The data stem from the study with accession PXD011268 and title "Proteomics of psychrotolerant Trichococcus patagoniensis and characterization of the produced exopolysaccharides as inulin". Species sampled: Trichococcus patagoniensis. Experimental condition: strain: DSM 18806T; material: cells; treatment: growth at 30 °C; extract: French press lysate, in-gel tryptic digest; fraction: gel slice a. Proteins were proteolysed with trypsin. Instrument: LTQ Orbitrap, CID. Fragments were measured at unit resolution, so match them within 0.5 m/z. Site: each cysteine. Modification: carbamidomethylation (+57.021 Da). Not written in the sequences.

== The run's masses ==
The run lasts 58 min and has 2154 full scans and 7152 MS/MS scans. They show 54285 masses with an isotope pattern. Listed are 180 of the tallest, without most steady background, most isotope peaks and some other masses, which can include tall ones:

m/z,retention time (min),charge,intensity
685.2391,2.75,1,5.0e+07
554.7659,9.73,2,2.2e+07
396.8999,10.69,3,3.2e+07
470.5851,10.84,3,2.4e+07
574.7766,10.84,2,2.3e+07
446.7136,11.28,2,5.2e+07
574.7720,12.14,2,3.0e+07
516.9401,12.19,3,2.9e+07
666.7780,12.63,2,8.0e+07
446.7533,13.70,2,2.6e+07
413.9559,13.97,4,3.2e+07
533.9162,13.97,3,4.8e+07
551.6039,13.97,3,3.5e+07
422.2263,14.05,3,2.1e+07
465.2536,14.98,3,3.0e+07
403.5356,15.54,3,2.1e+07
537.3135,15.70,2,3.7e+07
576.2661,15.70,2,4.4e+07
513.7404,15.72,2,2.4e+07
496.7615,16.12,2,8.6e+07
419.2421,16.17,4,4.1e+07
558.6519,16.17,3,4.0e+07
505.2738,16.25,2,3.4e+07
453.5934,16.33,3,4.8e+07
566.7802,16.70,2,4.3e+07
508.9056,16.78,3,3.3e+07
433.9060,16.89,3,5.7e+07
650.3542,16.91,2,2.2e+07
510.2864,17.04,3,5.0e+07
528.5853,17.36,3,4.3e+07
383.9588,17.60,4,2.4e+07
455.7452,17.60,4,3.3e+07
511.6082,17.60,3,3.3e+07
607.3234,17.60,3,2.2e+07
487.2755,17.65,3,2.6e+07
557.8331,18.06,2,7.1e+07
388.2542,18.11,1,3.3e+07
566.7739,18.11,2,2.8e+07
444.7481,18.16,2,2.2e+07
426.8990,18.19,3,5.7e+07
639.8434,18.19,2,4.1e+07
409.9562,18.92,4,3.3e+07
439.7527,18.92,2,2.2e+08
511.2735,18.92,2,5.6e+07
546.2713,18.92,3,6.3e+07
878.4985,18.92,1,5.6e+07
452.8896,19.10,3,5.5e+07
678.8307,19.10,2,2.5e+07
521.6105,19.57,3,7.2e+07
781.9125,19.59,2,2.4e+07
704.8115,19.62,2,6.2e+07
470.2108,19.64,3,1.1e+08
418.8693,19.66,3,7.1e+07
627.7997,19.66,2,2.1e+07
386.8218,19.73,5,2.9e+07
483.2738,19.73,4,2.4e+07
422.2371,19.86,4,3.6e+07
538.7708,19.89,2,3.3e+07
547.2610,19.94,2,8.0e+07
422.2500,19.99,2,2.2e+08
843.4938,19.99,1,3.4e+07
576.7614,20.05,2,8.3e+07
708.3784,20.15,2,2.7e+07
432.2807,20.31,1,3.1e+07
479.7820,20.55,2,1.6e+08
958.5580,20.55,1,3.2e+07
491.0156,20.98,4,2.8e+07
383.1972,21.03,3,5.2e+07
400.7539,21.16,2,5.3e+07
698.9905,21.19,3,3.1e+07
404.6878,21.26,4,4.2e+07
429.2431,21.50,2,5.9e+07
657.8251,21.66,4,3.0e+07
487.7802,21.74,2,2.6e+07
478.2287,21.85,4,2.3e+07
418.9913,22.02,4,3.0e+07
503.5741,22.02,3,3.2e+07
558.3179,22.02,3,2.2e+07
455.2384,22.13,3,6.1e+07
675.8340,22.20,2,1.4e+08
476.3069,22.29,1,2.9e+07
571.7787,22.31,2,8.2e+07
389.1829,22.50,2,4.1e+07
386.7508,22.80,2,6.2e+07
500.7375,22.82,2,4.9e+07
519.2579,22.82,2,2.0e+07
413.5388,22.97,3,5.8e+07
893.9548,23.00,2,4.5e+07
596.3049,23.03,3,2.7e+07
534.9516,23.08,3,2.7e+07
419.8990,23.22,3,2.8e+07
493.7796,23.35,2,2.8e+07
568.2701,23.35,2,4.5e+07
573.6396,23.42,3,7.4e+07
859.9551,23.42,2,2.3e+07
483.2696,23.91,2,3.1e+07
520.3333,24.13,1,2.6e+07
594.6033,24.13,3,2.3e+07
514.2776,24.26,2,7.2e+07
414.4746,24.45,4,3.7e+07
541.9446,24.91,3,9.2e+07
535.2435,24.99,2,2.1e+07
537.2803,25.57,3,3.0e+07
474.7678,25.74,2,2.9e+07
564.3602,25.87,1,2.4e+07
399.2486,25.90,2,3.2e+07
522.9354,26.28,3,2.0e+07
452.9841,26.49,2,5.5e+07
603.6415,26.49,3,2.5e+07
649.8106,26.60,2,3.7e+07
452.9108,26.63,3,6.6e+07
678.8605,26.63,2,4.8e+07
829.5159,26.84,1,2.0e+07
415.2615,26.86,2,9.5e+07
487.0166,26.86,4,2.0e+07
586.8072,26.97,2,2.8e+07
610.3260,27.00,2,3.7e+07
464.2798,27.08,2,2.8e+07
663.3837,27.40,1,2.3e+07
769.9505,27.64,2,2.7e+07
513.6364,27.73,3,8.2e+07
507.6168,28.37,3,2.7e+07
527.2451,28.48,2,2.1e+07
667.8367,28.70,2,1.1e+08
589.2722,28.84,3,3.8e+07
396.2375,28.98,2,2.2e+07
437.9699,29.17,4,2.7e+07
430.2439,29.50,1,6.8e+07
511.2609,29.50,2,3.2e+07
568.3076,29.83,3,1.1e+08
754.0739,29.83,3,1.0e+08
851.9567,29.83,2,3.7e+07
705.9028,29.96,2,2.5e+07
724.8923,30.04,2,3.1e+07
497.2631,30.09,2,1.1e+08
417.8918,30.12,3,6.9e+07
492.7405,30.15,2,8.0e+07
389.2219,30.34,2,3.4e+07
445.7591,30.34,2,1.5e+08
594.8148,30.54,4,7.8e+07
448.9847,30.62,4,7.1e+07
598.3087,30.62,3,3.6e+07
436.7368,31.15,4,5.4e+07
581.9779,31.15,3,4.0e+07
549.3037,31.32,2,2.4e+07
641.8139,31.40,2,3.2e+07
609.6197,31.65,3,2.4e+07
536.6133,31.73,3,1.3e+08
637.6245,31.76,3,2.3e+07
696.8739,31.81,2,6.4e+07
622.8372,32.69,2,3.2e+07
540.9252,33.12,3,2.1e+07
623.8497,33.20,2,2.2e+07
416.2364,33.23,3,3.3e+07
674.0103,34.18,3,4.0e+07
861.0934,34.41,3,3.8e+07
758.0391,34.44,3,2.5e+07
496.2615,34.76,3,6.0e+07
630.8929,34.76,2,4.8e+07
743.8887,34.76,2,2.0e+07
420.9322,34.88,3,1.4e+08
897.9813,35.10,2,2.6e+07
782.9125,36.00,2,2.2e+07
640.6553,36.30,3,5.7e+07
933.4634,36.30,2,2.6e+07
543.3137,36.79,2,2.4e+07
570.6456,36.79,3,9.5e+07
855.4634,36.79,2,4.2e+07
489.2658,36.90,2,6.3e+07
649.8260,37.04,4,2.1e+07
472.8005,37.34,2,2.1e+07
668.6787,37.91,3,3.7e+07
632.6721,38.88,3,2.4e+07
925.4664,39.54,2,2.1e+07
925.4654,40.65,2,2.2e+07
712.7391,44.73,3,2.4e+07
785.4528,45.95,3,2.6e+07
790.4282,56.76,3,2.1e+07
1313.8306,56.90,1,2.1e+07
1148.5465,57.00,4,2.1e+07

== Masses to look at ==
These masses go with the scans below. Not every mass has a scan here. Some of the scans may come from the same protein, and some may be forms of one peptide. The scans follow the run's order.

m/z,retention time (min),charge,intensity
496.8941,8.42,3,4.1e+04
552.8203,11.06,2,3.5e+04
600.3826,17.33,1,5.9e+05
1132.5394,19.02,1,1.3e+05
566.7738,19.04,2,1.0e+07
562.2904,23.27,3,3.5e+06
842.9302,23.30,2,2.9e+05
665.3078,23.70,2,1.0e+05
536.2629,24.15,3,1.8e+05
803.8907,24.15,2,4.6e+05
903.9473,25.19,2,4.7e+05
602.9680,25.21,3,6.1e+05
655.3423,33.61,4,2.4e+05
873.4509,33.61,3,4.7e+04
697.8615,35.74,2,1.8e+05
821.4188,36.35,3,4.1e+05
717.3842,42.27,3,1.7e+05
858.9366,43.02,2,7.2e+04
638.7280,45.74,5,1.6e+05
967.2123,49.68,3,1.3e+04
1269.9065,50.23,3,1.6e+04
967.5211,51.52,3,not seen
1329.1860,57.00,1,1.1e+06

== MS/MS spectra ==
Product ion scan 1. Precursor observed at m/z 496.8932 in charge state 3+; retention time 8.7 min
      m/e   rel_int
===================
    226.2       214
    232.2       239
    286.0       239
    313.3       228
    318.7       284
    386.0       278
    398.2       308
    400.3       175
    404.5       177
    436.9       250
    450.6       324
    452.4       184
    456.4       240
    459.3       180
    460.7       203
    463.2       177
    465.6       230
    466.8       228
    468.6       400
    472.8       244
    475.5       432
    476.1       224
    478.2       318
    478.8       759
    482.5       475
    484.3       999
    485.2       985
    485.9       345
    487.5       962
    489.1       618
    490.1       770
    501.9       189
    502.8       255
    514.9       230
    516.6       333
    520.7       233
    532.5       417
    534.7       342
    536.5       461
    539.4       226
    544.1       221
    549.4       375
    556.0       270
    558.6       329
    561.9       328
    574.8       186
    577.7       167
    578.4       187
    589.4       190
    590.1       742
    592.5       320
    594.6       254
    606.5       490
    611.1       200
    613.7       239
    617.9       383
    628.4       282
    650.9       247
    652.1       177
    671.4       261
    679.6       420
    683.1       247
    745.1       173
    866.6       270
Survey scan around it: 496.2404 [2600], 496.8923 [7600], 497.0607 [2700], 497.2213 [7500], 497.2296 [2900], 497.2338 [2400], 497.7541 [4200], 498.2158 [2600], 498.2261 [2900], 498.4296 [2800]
Suggested sequence: unassigned

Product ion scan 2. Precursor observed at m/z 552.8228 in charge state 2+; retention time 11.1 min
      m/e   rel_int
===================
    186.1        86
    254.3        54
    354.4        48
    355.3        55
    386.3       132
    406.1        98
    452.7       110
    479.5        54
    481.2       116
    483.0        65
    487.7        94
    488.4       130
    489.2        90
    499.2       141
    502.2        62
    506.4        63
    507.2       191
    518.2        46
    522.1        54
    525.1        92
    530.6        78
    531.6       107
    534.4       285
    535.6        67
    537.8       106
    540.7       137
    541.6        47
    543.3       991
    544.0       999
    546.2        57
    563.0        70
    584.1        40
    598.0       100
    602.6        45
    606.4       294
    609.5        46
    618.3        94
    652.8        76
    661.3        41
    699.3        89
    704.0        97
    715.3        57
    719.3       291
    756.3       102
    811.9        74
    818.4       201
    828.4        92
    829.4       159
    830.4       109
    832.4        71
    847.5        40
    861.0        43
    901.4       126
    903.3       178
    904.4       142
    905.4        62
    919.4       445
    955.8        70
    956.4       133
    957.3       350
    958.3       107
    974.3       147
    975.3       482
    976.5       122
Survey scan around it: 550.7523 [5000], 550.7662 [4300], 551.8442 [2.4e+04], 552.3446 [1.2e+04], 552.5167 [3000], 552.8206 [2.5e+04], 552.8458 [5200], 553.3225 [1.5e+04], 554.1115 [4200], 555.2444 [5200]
Suggested sequence: GKTVIVTGSSR, 99%
From: 3-oxoacyl-[acyl-carrier-protein] reductase (C8U37_10975, A0A2T5IKF3)
Fragment annotation: 544.0: precursor-H2O 2+ | 919.4: y9 | 606.4: y6 | 719.3: y7 | 818.4: y8 | 507.2: y5 | 499.2: b5 | 386.3: b4 | 481.2: b5-H2O | 756.3: b8 | 406.1: y4 | 699.3: b7 | 186.1: b2

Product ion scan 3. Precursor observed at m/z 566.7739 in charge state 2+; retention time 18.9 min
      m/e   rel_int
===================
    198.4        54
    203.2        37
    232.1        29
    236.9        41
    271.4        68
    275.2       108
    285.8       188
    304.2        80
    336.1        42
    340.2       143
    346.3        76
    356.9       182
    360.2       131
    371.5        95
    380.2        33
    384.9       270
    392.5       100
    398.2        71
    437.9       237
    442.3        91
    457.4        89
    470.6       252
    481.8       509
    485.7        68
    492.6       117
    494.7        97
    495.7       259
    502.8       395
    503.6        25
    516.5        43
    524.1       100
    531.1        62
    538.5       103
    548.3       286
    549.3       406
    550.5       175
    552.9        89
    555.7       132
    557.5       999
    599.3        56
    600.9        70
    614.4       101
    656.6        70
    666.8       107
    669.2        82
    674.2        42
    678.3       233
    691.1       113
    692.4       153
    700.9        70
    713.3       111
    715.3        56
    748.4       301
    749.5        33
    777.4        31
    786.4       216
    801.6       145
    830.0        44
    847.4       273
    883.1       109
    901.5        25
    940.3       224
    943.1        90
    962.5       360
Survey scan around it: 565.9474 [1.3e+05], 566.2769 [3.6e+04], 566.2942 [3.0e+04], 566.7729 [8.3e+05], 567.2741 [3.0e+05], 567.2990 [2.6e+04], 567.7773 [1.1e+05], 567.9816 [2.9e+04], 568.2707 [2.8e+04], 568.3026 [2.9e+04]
Suggested sequence: AVDVGQMEAGR, 99%
From: Amino acid ABC transporter substrate-binding protein (PAAT family) /amino acid ABC transporter membrane protein (PAAT family) (C8U37_12315, A0A2T5IBW2)
Fragment annotation: 557.5: precursor-H2O 2+ | 481.8: y9 2+ | 962.5: y9 | 748.4: y7 | 847.4: y8 | 940.3: b10-H2O | 691.1: y6 | 442.3: b5 | 346.3: y6 2+ | 531.1: y10 2+ | 674.2: y6-NH3 | 749.5: y7 isotope | 232.1: y2 | 901.5: b9

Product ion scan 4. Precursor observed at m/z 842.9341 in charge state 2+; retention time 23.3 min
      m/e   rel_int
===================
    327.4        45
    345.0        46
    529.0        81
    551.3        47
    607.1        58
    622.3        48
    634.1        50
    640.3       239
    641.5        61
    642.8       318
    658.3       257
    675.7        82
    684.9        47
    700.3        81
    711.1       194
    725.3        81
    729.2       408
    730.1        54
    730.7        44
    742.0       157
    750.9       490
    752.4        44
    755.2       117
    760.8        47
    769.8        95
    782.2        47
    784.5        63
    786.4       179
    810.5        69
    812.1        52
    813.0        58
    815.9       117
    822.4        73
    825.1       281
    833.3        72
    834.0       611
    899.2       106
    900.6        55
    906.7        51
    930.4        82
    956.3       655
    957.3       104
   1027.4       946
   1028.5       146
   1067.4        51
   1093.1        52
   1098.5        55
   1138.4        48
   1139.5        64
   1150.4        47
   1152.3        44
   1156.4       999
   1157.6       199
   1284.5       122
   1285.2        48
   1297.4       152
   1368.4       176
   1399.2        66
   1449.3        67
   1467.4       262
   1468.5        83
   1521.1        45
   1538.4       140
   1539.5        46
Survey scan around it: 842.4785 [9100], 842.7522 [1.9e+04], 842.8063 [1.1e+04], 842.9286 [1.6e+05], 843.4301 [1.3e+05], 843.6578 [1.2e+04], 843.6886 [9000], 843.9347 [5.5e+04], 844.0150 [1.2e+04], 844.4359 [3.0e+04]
Suggested sequence: LATDKEAGGSYGFAVAK, 99%
From: Amino acid ABC transporter substrate-binding protein (PAAT family) /amino acid ABC transporter membrane protein (PAAT family) (C8U37_12315, A0A2T5IBW2)
Fragment annotation: 1156.4: y12 | 1027.4: y11 | 956.3: y10 | 834.0: precursor-H2O 2+ | 750.9: y15 2+ | 729.2: b7 | 642.8: y13 2+ | 1467.4: b15 | 1157.6: y12 isotope | 711.1: b7-H2O | 786.4: y16 2+ | 1368.4: b14 | 1297.4: b13 | 1028.5: y11 isotope | 1284.5: y13 | 755.2: y7 | 899.2: y9 | 957.3: y10 isotope | 769.8: b16 2+ | 1468.5: b15 isotope | 930.4: b10 | 529.0: b5 | 700.3: y14 2+ | 725.3: b15-H2O 2+ | 730.1: b7 isotope | 1138.4: y12-H2O | 1150.4: b12

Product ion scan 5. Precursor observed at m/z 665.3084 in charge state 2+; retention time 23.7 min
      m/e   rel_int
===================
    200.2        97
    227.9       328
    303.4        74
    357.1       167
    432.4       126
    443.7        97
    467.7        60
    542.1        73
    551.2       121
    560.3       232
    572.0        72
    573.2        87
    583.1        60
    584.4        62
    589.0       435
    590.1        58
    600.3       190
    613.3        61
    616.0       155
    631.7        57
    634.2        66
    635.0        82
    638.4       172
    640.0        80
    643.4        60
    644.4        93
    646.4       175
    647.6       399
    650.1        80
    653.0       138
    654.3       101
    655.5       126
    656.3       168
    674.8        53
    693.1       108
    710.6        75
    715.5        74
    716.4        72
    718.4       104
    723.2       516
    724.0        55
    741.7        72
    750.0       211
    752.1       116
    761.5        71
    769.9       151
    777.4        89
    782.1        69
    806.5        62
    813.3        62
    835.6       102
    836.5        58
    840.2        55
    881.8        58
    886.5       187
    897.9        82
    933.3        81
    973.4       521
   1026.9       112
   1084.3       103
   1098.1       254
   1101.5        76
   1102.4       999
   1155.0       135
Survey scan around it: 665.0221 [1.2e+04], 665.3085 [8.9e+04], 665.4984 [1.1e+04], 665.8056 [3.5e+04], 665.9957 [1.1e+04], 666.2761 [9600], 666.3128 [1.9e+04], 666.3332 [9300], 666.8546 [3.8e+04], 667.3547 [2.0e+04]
Suggested sequence: NIESYYQEAGR, 99%
From: DNA helicase RecQ (C8U37_1243, A0A2T5IB84)
Fragment annotation: 1102.4: y9 | 973.4: y8 | 723.2: y6 | 227.9: b2 | 560.3: y5 | 886.5: y7 | 656.3: precursor-H2O 2+ | 357.1: b3 | 432.4: y4 | 1084.3: y9-H2O | 200.2: a2 | 443.7: y7 2+ | 542.1: y5-H2O

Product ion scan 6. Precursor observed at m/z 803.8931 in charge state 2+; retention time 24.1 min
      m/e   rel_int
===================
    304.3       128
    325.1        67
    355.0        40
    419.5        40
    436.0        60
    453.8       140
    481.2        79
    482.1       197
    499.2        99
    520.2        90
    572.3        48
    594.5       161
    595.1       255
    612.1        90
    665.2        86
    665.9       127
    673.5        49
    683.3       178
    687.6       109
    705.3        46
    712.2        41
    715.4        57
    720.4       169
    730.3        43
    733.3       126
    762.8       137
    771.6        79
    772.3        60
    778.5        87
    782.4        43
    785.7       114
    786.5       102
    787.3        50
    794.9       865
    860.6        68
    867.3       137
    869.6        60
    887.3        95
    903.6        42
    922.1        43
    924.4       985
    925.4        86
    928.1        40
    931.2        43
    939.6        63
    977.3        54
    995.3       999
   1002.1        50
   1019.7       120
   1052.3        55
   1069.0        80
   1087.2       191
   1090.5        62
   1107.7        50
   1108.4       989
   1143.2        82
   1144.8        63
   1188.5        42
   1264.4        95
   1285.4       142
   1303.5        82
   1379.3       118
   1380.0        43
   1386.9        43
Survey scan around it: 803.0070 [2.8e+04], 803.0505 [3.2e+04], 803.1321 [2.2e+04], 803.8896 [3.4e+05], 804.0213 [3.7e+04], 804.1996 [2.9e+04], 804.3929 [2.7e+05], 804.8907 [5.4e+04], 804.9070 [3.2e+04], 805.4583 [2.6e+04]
Suggested sequence: QVDGVIAGM(+15.99)SITDER, 99%
From: Amino acid ABC transporter substrate-binding protein (PAAT family) /amino acid ABC transporter membrane protein (PAAT family) (C8U37_12315, A0A2T5IBW2)
Fragment annotation: 995.3: y9 | 1108.4: y10 | 924.4: y8 | 794.9: precursor-H2O 2+ | 595.1: b6-NH3 | 482.1: b5-NH3 | 1087.2: b11 | 683.3: b7 | 720.4: y6 | 1285.4: b13-H2O | 453.8: y8-H2O 2+ | 867.3: y7 | 499.2: b5 | 1264.4: y12 | 887.3: b9 | 612.1: b6 | 520.2: y4 | 925.4: y8 isotope | 665.2: b7-H2O | 1303.5: b13 | 481.2: b5-H2O | 325.1: b3-H2O | 1090.5: y10-H2O | 977.3: y9-H2O | 1188.5: b12 | 712.2: a8

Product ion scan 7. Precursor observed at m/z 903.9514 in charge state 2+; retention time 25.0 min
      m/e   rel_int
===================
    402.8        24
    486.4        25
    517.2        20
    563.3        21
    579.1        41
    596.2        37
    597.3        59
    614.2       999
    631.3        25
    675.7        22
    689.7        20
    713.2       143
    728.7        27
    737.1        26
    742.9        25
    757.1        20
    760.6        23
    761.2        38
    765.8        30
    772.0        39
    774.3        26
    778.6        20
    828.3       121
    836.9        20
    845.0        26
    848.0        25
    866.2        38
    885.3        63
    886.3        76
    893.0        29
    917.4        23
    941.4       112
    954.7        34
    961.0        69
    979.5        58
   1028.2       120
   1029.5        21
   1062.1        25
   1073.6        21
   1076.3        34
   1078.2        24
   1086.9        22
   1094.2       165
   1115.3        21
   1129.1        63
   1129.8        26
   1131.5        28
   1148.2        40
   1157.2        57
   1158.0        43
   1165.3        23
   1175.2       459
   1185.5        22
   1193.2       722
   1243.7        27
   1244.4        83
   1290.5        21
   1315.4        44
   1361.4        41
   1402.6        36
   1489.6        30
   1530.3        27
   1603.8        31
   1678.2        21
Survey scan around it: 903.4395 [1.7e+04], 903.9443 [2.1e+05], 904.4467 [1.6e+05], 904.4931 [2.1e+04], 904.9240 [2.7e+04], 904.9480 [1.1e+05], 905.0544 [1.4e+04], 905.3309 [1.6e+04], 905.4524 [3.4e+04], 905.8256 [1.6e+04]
Suggested sequence: YLGASADTSLDVPAQNGK, 99%
From: Amino acid ABC transporter substrate-binding protein (PAAT family) /amino acid ABC transporter membrane protein (PAAT family) (C8U37_12315, A0A2T5IBW2)
Fragment annotation: 614.2: y6 | 1193.2: b12 | 1175.2: b12-H2O | 1094.2: b11 | 713.2: y7 | 828.3: y8 | 1028.2: y10 | 941.4: y9 | 1244.4: y12 | 979.5: b10 | 1315.4: y13 | 1361.4: b14 | 866.2: b9 | 761.2: b8-H2O | 596.2: y6-H2O | 1402.6: y14 | 1076.3: b11-H2O | 765.8: y16 2+ | 1489.6: b15 | 737.1: y15 2+ | 1290.5: b13 | 517.2: y5

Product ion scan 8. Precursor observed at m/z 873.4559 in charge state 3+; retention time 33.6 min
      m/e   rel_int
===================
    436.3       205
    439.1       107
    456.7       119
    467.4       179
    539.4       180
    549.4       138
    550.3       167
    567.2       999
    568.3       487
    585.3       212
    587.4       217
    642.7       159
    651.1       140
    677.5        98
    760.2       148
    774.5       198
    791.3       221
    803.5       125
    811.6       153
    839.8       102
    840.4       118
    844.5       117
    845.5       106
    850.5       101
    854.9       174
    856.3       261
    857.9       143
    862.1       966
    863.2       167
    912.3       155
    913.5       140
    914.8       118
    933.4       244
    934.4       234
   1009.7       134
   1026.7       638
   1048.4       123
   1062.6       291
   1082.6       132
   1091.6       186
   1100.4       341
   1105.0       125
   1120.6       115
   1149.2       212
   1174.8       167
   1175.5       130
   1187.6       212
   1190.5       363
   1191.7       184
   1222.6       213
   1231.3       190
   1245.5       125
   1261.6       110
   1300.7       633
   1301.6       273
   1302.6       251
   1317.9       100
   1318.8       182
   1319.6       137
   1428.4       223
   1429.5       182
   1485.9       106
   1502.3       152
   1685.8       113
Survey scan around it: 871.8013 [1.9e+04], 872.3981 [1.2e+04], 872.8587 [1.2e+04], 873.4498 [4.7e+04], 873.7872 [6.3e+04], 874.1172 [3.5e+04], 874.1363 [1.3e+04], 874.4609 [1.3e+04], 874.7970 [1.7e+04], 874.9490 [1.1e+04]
Suggested sequence: RNPAQPFTTSSLQQEAANKLNFR, 99%
From: DNA topoisomerase 1 (topA, A0A2T5IKX9)
Fragment annotation: 567.2: b5 | 862.1: y7 | 1026.7: y18 2+ | 1300.7: b12 | 568.3: b5 isotope | 1190.5: y10 | 1100.4: b10 | 1062.6: y9 | 1301.6: b12 isotope | 933.4: y8 | 791.3: y6 | 1222.6: b22 2+ or y22-H2O 2+ | 1149.2: b21 2+ | 585.3: b11-H2O 2+ | 1187.6: b11 | 436.3: y3 | 1191.7: y10 isotope | 467.4: y8 2+ | 1174.8: y21 2+ | 863.2: y7 isotope | 912.3: b8 | 760.2: y13 2+ | 549.4: y4 | 803.5: y14 2+ | 456.7: b8 2+ | 914.8: b17 2+ | 1685.8: b15 | 439.1: b4 | 677.5: y5

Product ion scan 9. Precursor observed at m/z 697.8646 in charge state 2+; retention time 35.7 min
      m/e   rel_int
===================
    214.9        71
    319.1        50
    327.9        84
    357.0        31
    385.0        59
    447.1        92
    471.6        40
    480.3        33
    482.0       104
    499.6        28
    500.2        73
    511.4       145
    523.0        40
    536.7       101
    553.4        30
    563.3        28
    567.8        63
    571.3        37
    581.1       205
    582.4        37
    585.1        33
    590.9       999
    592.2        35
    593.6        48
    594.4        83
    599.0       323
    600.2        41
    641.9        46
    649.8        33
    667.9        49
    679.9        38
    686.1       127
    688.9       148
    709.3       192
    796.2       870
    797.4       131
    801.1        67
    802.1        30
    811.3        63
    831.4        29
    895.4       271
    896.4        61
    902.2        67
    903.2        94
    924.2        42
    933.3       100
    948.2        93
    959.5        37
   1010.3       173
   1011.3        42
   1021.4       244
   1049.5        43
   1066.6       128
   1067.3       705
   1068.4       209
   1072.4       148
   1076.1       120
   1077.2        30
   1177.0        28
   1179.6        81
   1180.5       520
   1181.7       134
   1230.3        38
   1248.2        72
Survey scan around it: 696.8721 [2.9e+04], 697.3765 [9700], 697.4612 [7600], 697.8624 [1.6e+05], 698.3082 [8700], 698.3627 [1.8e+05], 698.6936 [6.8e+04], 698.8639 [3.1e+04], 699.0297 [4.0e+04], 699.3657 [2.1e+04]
Suggested sequence: TLLGDVSDFQTAK, 99%
From: 3-oxoacyl-[acyl-carrier-protein] reductase (C8U37_10975, A0A2T5IKF3)
Fragment annotation: 590.9: y11 2+ | 796.2: y7 | 1067.3: y10 | 1180.5: y11 | 599.0: b6 | 895.4: y8 | 1068.4: y10 isotope | 581.1: b6-H2O | 709.3: y6 | 1010.3: y9 | 688.9: precursor-H2O 2+ | 1181.7: y11 isotope | 797.4: y7 isotope | 686.1: b7 | 482.0: b5-H2O | 447.1: y4 | 594.4: y5 | 500.2: b5 | 214.9: b2 | 801.1: b8 | 896.4: y8 isotope | 385.0: b4 | 319.1: y3 | 1049.5: y10-H2O | 1011.3: y9 isotope | 600.2: b6 isotope | 571.3: a6 | 802.1: b8 isotope

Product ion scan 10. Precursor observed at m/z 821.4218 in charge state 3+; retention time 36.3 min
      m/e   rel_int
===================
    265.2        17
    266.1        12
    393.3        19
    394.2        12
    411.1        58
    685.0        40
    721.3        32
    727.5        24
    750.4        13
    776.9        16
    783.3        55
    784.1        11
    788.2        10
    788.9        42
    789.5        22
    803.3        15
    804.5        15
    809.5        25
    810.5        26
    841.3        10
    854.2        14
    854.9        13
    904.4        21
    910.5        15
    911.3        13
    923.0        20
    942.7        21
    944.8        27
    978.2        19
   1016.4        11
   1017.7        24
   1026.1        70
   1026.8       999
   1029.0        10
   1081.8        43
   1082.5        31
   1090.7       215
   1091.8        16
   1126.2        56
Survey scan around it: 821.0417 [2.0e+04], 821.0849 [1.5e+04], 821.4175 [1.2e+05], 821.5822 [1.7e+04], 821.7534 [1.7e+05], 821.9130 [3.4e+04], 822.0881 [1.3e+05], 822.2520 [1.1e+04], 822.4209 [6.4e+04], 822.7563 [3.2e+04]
Suggested sequence: NPAQPFTTSSLQQEAANKLNFR, 90%
From: DNA topoisomerase 1 (topA, A0A2T5IKX9)
Fragment annotation: 1026.8: y18 2+ | 1090.7: y19 2+ | 411.1: b4 | 1126.2: y20 2+ | 1081.8: y19-H2O 2+ | 685.0: y18 3+ | 727.5: y19 3+ | 1017.7: y18-H2O 2+ | 904.4: y16 2+

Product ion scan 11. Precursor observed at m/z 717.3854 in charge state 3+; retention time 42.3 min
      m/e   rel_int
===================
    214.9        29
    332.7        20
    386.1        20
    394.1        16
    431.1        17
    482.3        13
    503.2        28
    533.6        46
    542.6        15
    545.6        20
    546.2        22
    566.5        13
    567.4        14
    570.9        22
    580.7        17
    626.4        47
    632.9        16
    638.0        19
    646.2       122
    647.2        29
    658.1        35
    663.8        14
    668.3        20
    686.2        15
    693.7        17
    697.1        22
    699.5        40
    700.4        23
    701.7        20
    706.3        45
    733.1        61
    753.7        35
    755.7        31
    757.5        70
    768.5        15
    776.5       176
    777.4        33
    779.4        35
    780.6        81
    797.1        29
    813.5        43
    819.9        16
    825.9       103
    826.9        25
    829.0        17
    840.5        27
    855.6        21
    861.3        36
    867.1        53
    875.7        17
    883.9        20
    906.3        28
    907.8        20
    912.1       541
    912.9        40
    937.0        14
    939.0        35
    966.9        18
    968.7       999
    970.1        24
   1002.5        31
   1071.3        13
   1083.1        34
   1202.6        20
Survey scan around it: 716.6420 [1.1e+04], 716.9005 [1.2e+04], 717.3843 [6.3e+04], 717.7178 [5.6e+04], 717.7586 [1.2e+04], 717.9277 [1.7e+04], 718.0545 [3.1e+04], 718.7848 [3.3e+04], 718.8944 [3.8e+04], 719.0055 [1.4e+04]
Suggested sequence: TLLGDVSDFQTAKEIVSQAK, 99%
From: 3-oxoacyl-[acyl-carrier-protein] reductase (C8U37_10975, A0A2T5IKF3)
Fragment annotation: 968.7: y18 2+ | 912.1: y17 2+ | 776.5: y14 2+ | 646.2: y18 3+ | 825.9: y15 2+ | 733.1: y13 2+ | 753.7: b14 2+ | 1002.5: b19 2+ | 1202.6: y11 | 668.3: b7-H2O

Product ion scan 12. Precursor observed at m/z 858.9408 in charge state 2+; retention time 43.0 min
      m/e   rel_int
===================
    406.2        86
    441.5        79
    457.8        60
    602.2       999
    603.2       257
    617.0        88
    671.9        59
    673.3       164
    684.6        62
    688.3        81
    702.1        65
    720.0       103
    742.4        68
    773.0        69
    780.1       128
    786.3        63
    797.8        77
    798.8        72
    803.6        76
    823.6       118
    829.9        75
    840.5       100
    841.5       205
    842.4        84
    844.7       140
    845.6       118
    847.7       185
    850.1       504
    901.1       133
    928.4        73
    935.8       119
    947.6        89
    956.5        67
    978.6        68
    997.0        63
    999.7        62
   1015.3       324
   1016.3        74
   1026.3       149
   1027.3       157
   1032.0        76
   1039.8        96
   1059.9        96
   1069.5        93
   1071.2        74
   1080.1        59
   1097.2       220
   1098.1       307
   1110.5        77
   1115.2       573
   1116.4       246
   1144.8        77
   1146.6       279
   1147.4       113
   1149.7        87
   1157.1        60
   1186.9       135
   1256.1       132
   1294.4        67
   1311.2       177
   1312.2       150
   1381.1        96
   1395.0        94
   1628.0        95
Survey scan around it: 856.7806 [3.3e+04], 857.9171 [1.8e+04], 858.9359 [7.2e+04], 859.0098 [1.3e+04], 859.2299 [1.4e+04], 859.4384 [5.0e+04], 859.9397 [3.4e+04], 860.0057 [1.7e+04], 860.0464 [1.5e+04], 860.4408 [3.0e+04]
Suggested sequence: QIDTIMNDLAPVMQK, 99%
From: Oligopeptidase F (C8U37_11454, A0A2T5IHP8)
Fragment annotation: 602.2: y5 | 1115.2: b10 | 850.1: precursor-H2O 2+ | 1015.3: y9 | 1146.6: y10 | 603.2: y5 isotope | 1116.4: b10 isotope | 1097.2: b10-H2O | 673.3: y6 | 1027.3: b9-NH3 | 1026.3: b9-H2O | 901.1: y8 | 1147.4: y10 isotope | 406.2: y3 | 1016.3: y9 isotope | 1294.4: b12-NH3 | 702.1: b6 | 786.3: y7 | 671.9: y12-H2O 2+

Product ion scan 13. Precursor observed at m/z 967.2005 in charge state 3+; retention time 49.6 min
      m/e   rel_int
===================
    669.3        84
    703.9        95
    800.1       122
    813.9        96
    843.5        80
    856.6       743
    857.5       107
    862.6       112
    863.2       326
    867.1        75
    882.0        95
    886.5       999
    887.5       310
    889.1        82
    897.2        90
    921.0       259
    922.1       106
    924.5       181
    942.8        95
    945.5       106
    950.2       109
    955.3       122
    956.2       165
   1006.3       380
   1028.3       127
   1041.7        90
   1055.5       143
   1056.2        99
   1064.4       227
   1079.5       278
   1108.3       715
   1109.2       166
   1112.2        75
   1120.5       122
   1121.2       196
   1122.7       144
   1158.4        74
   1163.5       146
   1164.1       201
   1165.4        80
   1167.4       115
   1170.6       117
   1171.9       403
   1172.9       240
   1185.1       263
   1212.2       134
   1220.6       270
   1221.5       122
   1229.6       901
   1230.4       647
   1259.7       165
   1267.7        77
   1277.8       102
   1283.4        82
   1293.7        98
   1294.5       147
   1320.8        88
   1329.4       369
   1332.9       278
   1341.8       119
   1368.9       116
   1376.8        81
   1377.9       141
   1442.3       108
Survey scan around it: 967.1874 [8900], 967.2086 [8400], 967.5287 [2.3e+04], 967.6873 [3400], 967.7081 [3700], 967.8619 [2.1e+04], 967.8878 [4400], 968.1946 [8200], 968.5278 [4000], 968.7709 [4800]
Suggested sequence: EIAKDQGFGIEIRPLGFNAALQALEAK, 99%
From: Amino acid ABC transporter substrate-binding protein (PAAT family) /amino acid ABC transporter membrane protein (PAAT family) (C8U37_12315, A0A2T5IBW2)
Fragment annotation: 886.5: y25 3+ | 1229.6: y23 2+ | 856.6: y16 2+ | 1108.3: y21 2+ | 1171.9: y22 2+ | 1006.3: y19 2+ | 1329.4: y25 2+ | 863.2: b16 2+ | 1079.5: y20 2+ | 1220.6: b23 2+ or y23-H2O 2+ | 1185.1: b22 2+ | 921.0: y17 2+ | 1121.2: b21 2+ | 924.5: y26 3+ | 800.1: y15 2+ | 1341.8: b25 2+ | 1170.6: b11-H2O | 1293.7: y24 2+ | 843.5: y8 | 1112.2: b21-H2O 2+ | 1158.4: y11-NH3

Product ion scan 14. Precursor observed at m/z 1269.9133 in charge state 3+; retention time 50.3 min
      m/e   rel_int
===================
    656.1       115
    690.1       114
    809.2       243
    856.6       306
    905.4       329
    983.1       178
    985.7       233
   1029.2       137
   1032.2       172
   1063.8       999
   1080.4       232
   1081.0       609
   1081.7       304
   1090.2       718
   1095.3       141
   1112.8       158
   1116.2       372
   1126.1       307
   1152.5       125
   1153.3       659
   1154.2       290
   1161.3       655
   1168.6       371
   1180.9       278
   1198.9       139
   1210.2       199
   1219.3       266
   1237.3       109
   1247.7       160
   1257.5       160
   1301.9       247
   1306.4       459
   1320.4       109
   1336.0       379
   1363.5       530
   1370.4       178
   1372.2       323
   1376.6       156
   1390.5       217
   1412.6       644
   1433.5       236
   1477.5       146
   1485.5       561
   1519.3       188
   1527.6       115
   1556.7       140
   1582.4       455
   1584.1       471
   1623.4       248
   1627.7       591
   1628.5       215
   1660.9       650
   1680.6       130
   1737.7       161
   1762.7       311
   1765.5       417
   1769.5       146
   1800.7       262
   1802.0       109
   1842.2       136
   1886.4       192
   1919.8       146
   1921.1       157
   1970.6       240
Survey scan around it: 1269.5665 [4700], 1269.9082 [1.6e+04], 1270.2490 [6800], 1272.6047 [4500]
Suggested sequence: KQTFDFSEPYFESGVVM(+15.99)AVAADSDIDSYEDLEGK via the M+2 peak, 95%
From: Amino acid ABC transporter substrate-binding protein (PAAT family) /amino acid ABC transporter membrane protein (PAAT family) (C8U37_12315, A0A2T5IBW2)
Fragment annotation: 1090.2: b19 2+ | 1161.3: b21 2+ | 1412.6: y26 2+ | 1081.0: b19-H2O 2+ | 1627.7: y15 | 1485.5: y13 | 1363.5: y25 2+ | 1168.6: y10 | 1762.7: b15 | 1623.4: b29 2+ | 1433.5: b26 2+ | 1080.4: b9 | 1390.5: b11 | 1628.5: y15 isotope | 1370.4: y12 | 1737.7: b31 2+ | 1477.5: b27 2+ | 1556.7: y14 | 1680.6: b30 2+ | 690.1: y6 | 1802.0: b32 2+

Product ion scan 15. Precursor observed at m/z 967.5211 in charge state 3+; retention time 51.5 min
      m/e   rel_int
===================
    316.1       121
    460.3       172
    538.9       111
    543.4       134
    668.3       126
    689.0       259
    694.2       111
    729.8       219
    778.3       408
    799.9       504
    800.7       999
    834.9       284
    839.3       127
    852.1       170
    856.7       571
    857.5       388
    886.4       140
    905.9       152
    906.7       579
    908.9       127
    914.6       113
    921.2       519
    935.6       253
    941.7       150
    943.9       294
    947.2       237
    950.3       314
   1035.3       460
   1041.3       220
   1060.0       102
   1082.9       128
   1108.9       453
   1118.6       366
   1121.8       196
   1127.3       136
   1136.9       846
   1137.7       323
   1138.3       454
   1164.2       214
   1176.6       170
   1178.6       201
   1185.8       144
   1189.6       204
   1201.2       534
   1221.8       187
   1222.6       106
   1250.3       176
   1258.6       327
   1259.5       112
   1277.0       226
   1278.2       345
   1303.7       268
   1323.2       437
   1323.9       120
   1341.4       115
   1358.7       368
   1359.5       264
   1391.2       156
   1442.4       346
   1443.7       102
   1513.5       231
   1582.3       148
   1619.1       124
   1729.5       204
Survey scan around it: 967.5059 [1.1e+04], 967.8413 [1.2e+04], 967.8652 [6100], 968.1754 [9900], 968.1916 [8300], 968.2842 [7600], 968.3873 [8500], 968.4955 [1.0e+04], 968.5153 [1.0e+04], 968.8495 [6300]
Suggested sequence: AIAEDQGFEVEIRPLGFNAALQALEAK, 90%
From: Amino acid ABC transporter substrate-binding protein (PAAT family) /amino acid ABC transporter membrane protein (PAAT family) (C8U37_12315, A0A2T5IBW2)
Fragment annotation: 1136.9: y21 2+ | 856.7: y16 2+ | 1201.2: y22 2+ | 921.2: y17 2+ | 799.9: y15 2+ | 1035.3: y19 2+ | 1108.9: y20 2+ | 1323.2: y24 2+ | 778.3: b14 2+ | 1358.7: y25 2+ | 1258.6: y23 2+ | 943.9: y26 3+ | 834.9: b15 2+ | 729.8: b13 2+ | 1189.6: b11 | 1121.8: b21 2+ | 460.3: y4 | 1176.6: b22-H2O 2+ | 1185.8: b22 2+ | 668.3: b7-NH3 | 914.6: y9

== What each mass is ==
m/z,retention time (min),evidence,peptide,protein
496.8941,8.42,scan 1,unknown,-
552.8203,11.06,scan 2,GKTVIVTGSSR,3-oxoacyl-[acyl-carrier-protein] reductase (A0A2T5IKF3)
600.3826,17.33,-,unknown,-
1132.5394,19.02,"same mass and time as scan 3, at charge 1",AVDVGQMEAGR,Amino acid ABC transporter substrate-binding protein (PAAT family) /amino acid ABC transporter membrane protein (PAAT family) (A0A2T5IBW2)
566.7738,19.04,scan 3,AVDVGQMEAGR,Amino acid ABC transporter substrate-binding protein (PAAT family) /amino acid ABC transporter membrane protein (PAAT family) (A0A2T5IBW2)
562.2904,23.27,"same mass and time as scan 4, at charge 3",LATDKEAGGSYGFAVAK,Amino acid ABC transporter substrate-binding protein (PAAT family) /amino acid ABC transporter membrane protein (PAAT family) (A0A2T5IBW2)
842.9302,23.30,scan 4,LATDKEAGGSYGFAVAK,Amino acid ABC transporter substrate-binding protein (PAAT family) /amino acid ABC transporter membrane protein (PAAT family) (A0A2T5IBW2)
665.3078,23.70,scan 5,NIESYYQEAGR,DNA helicase RecQ (A0A2T5IB84)
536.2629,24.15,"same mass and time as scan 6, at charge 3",QVDGVIAGM(+15.99)SITDER,Amino acid ABC transporter substrate-binding protein (PAAT family) /amino acid ABC transporter membrane protein (PAAT family) (A0A2T5IBW2)
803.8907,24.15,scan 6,QVDGVIAGM(+15.99)SITDER,Amino acid ABC transporter substrate-binding protein (PAAT family) /amino acid ABC transporter membrane protein (PAAT family) (A0A2T5IBW2)
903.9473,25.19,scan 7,YLGASADTSLDVPAQNGK,Amino acid ABC transporter substrate-binding protein (PAAT family) /amino acid ABC transporter membrane protein (PAAT family) (A0A2T5IBW2)
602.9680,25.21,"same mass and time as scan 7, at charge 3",YLGASADTSLDVPAQNGK,Amino acid ABC transporter substrate-binding protein (PAAT family) /amino acid ABC transporter membrane protein (PAAT family) (A0A2T5IBW2)
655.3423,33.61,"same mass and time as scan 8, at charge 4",RNPAQPFTTSSLQQEAANKLNFR,topA
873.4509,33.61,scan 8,RNPAQPFTTSSLQQEAANKLNFR,topA
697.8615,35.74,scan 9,TLLGDVSDFQTAK,3-oxoacyl-[acyl-carrier-protein] reductase (A0A2T5IKF3)
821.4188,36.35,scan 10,NPAQPFTTSSLQQEAANKLNFR,topA
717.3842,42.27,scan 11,TLLGDVSDFQTAKEIVSQAK,3-oxoacyl-[acyl-carrier-protein] reductase (A0A2T5IKF3)
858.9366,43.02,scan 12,QIDTIMNDLAPVMQK,Oligopeptidase F (A0A2T5IHP8)
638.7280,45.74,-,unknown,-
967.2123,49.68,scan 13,EIAKDQGFGIEIRPLGFNAALQALEAK,Amino acid ABC transporter substrate-binding protein (PAAT family) /amino acid ABC transporter membrane protein (PAAT family) (A0A2T5IBW2)
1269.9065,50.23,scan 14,KQTFDFSEPYFESGVVM(+15.99)AVAADSDIDSYEDLEGK via the M+2 peak,Amino acid ABC transporter substrate-binding protein (PAAT family) /amino acid ABC transporter membrane protein (PAAT family) (A0A2T5IBW2)
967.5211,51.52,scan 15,AIAEDQGFEVEIRPLGFNAALQALEAK,Amino acid ABC transporter substrate-binding protein (PAAT family) /amino acid ABC transporter membrane protein (PAAT family) (A0A2T5IBW2)
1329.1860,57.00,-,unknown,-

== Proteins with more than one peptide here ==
- Scans 2, 9 and 11: 3 peptides of 3-oxoacyl-[acyl-carrier-protein] reductase (C8U37_10975, A0A2T5IKF3). These scans cover residues 5-15 and 57-76 of its 243 residues.
- Scans 3, 4, 6, 7, 13, 14 and 15: 7 peptides of Amino acid ABC transporter substrate-binding protein (PAAT family) /amino acid ABC transporter membrane protein (PAAT family) (C8U37_12315, A0A2T5IBW2). These scans cover residues 68-109, 209-225, 255-272, 304-330, 346-379 and 613-623 of its 717 residues.
- Scans 8 and 10: 2 peptides of DNA topoisomerase 1 (topA, A0A2T5IKX9). These scans cover residues 249-271 of its 689 residues.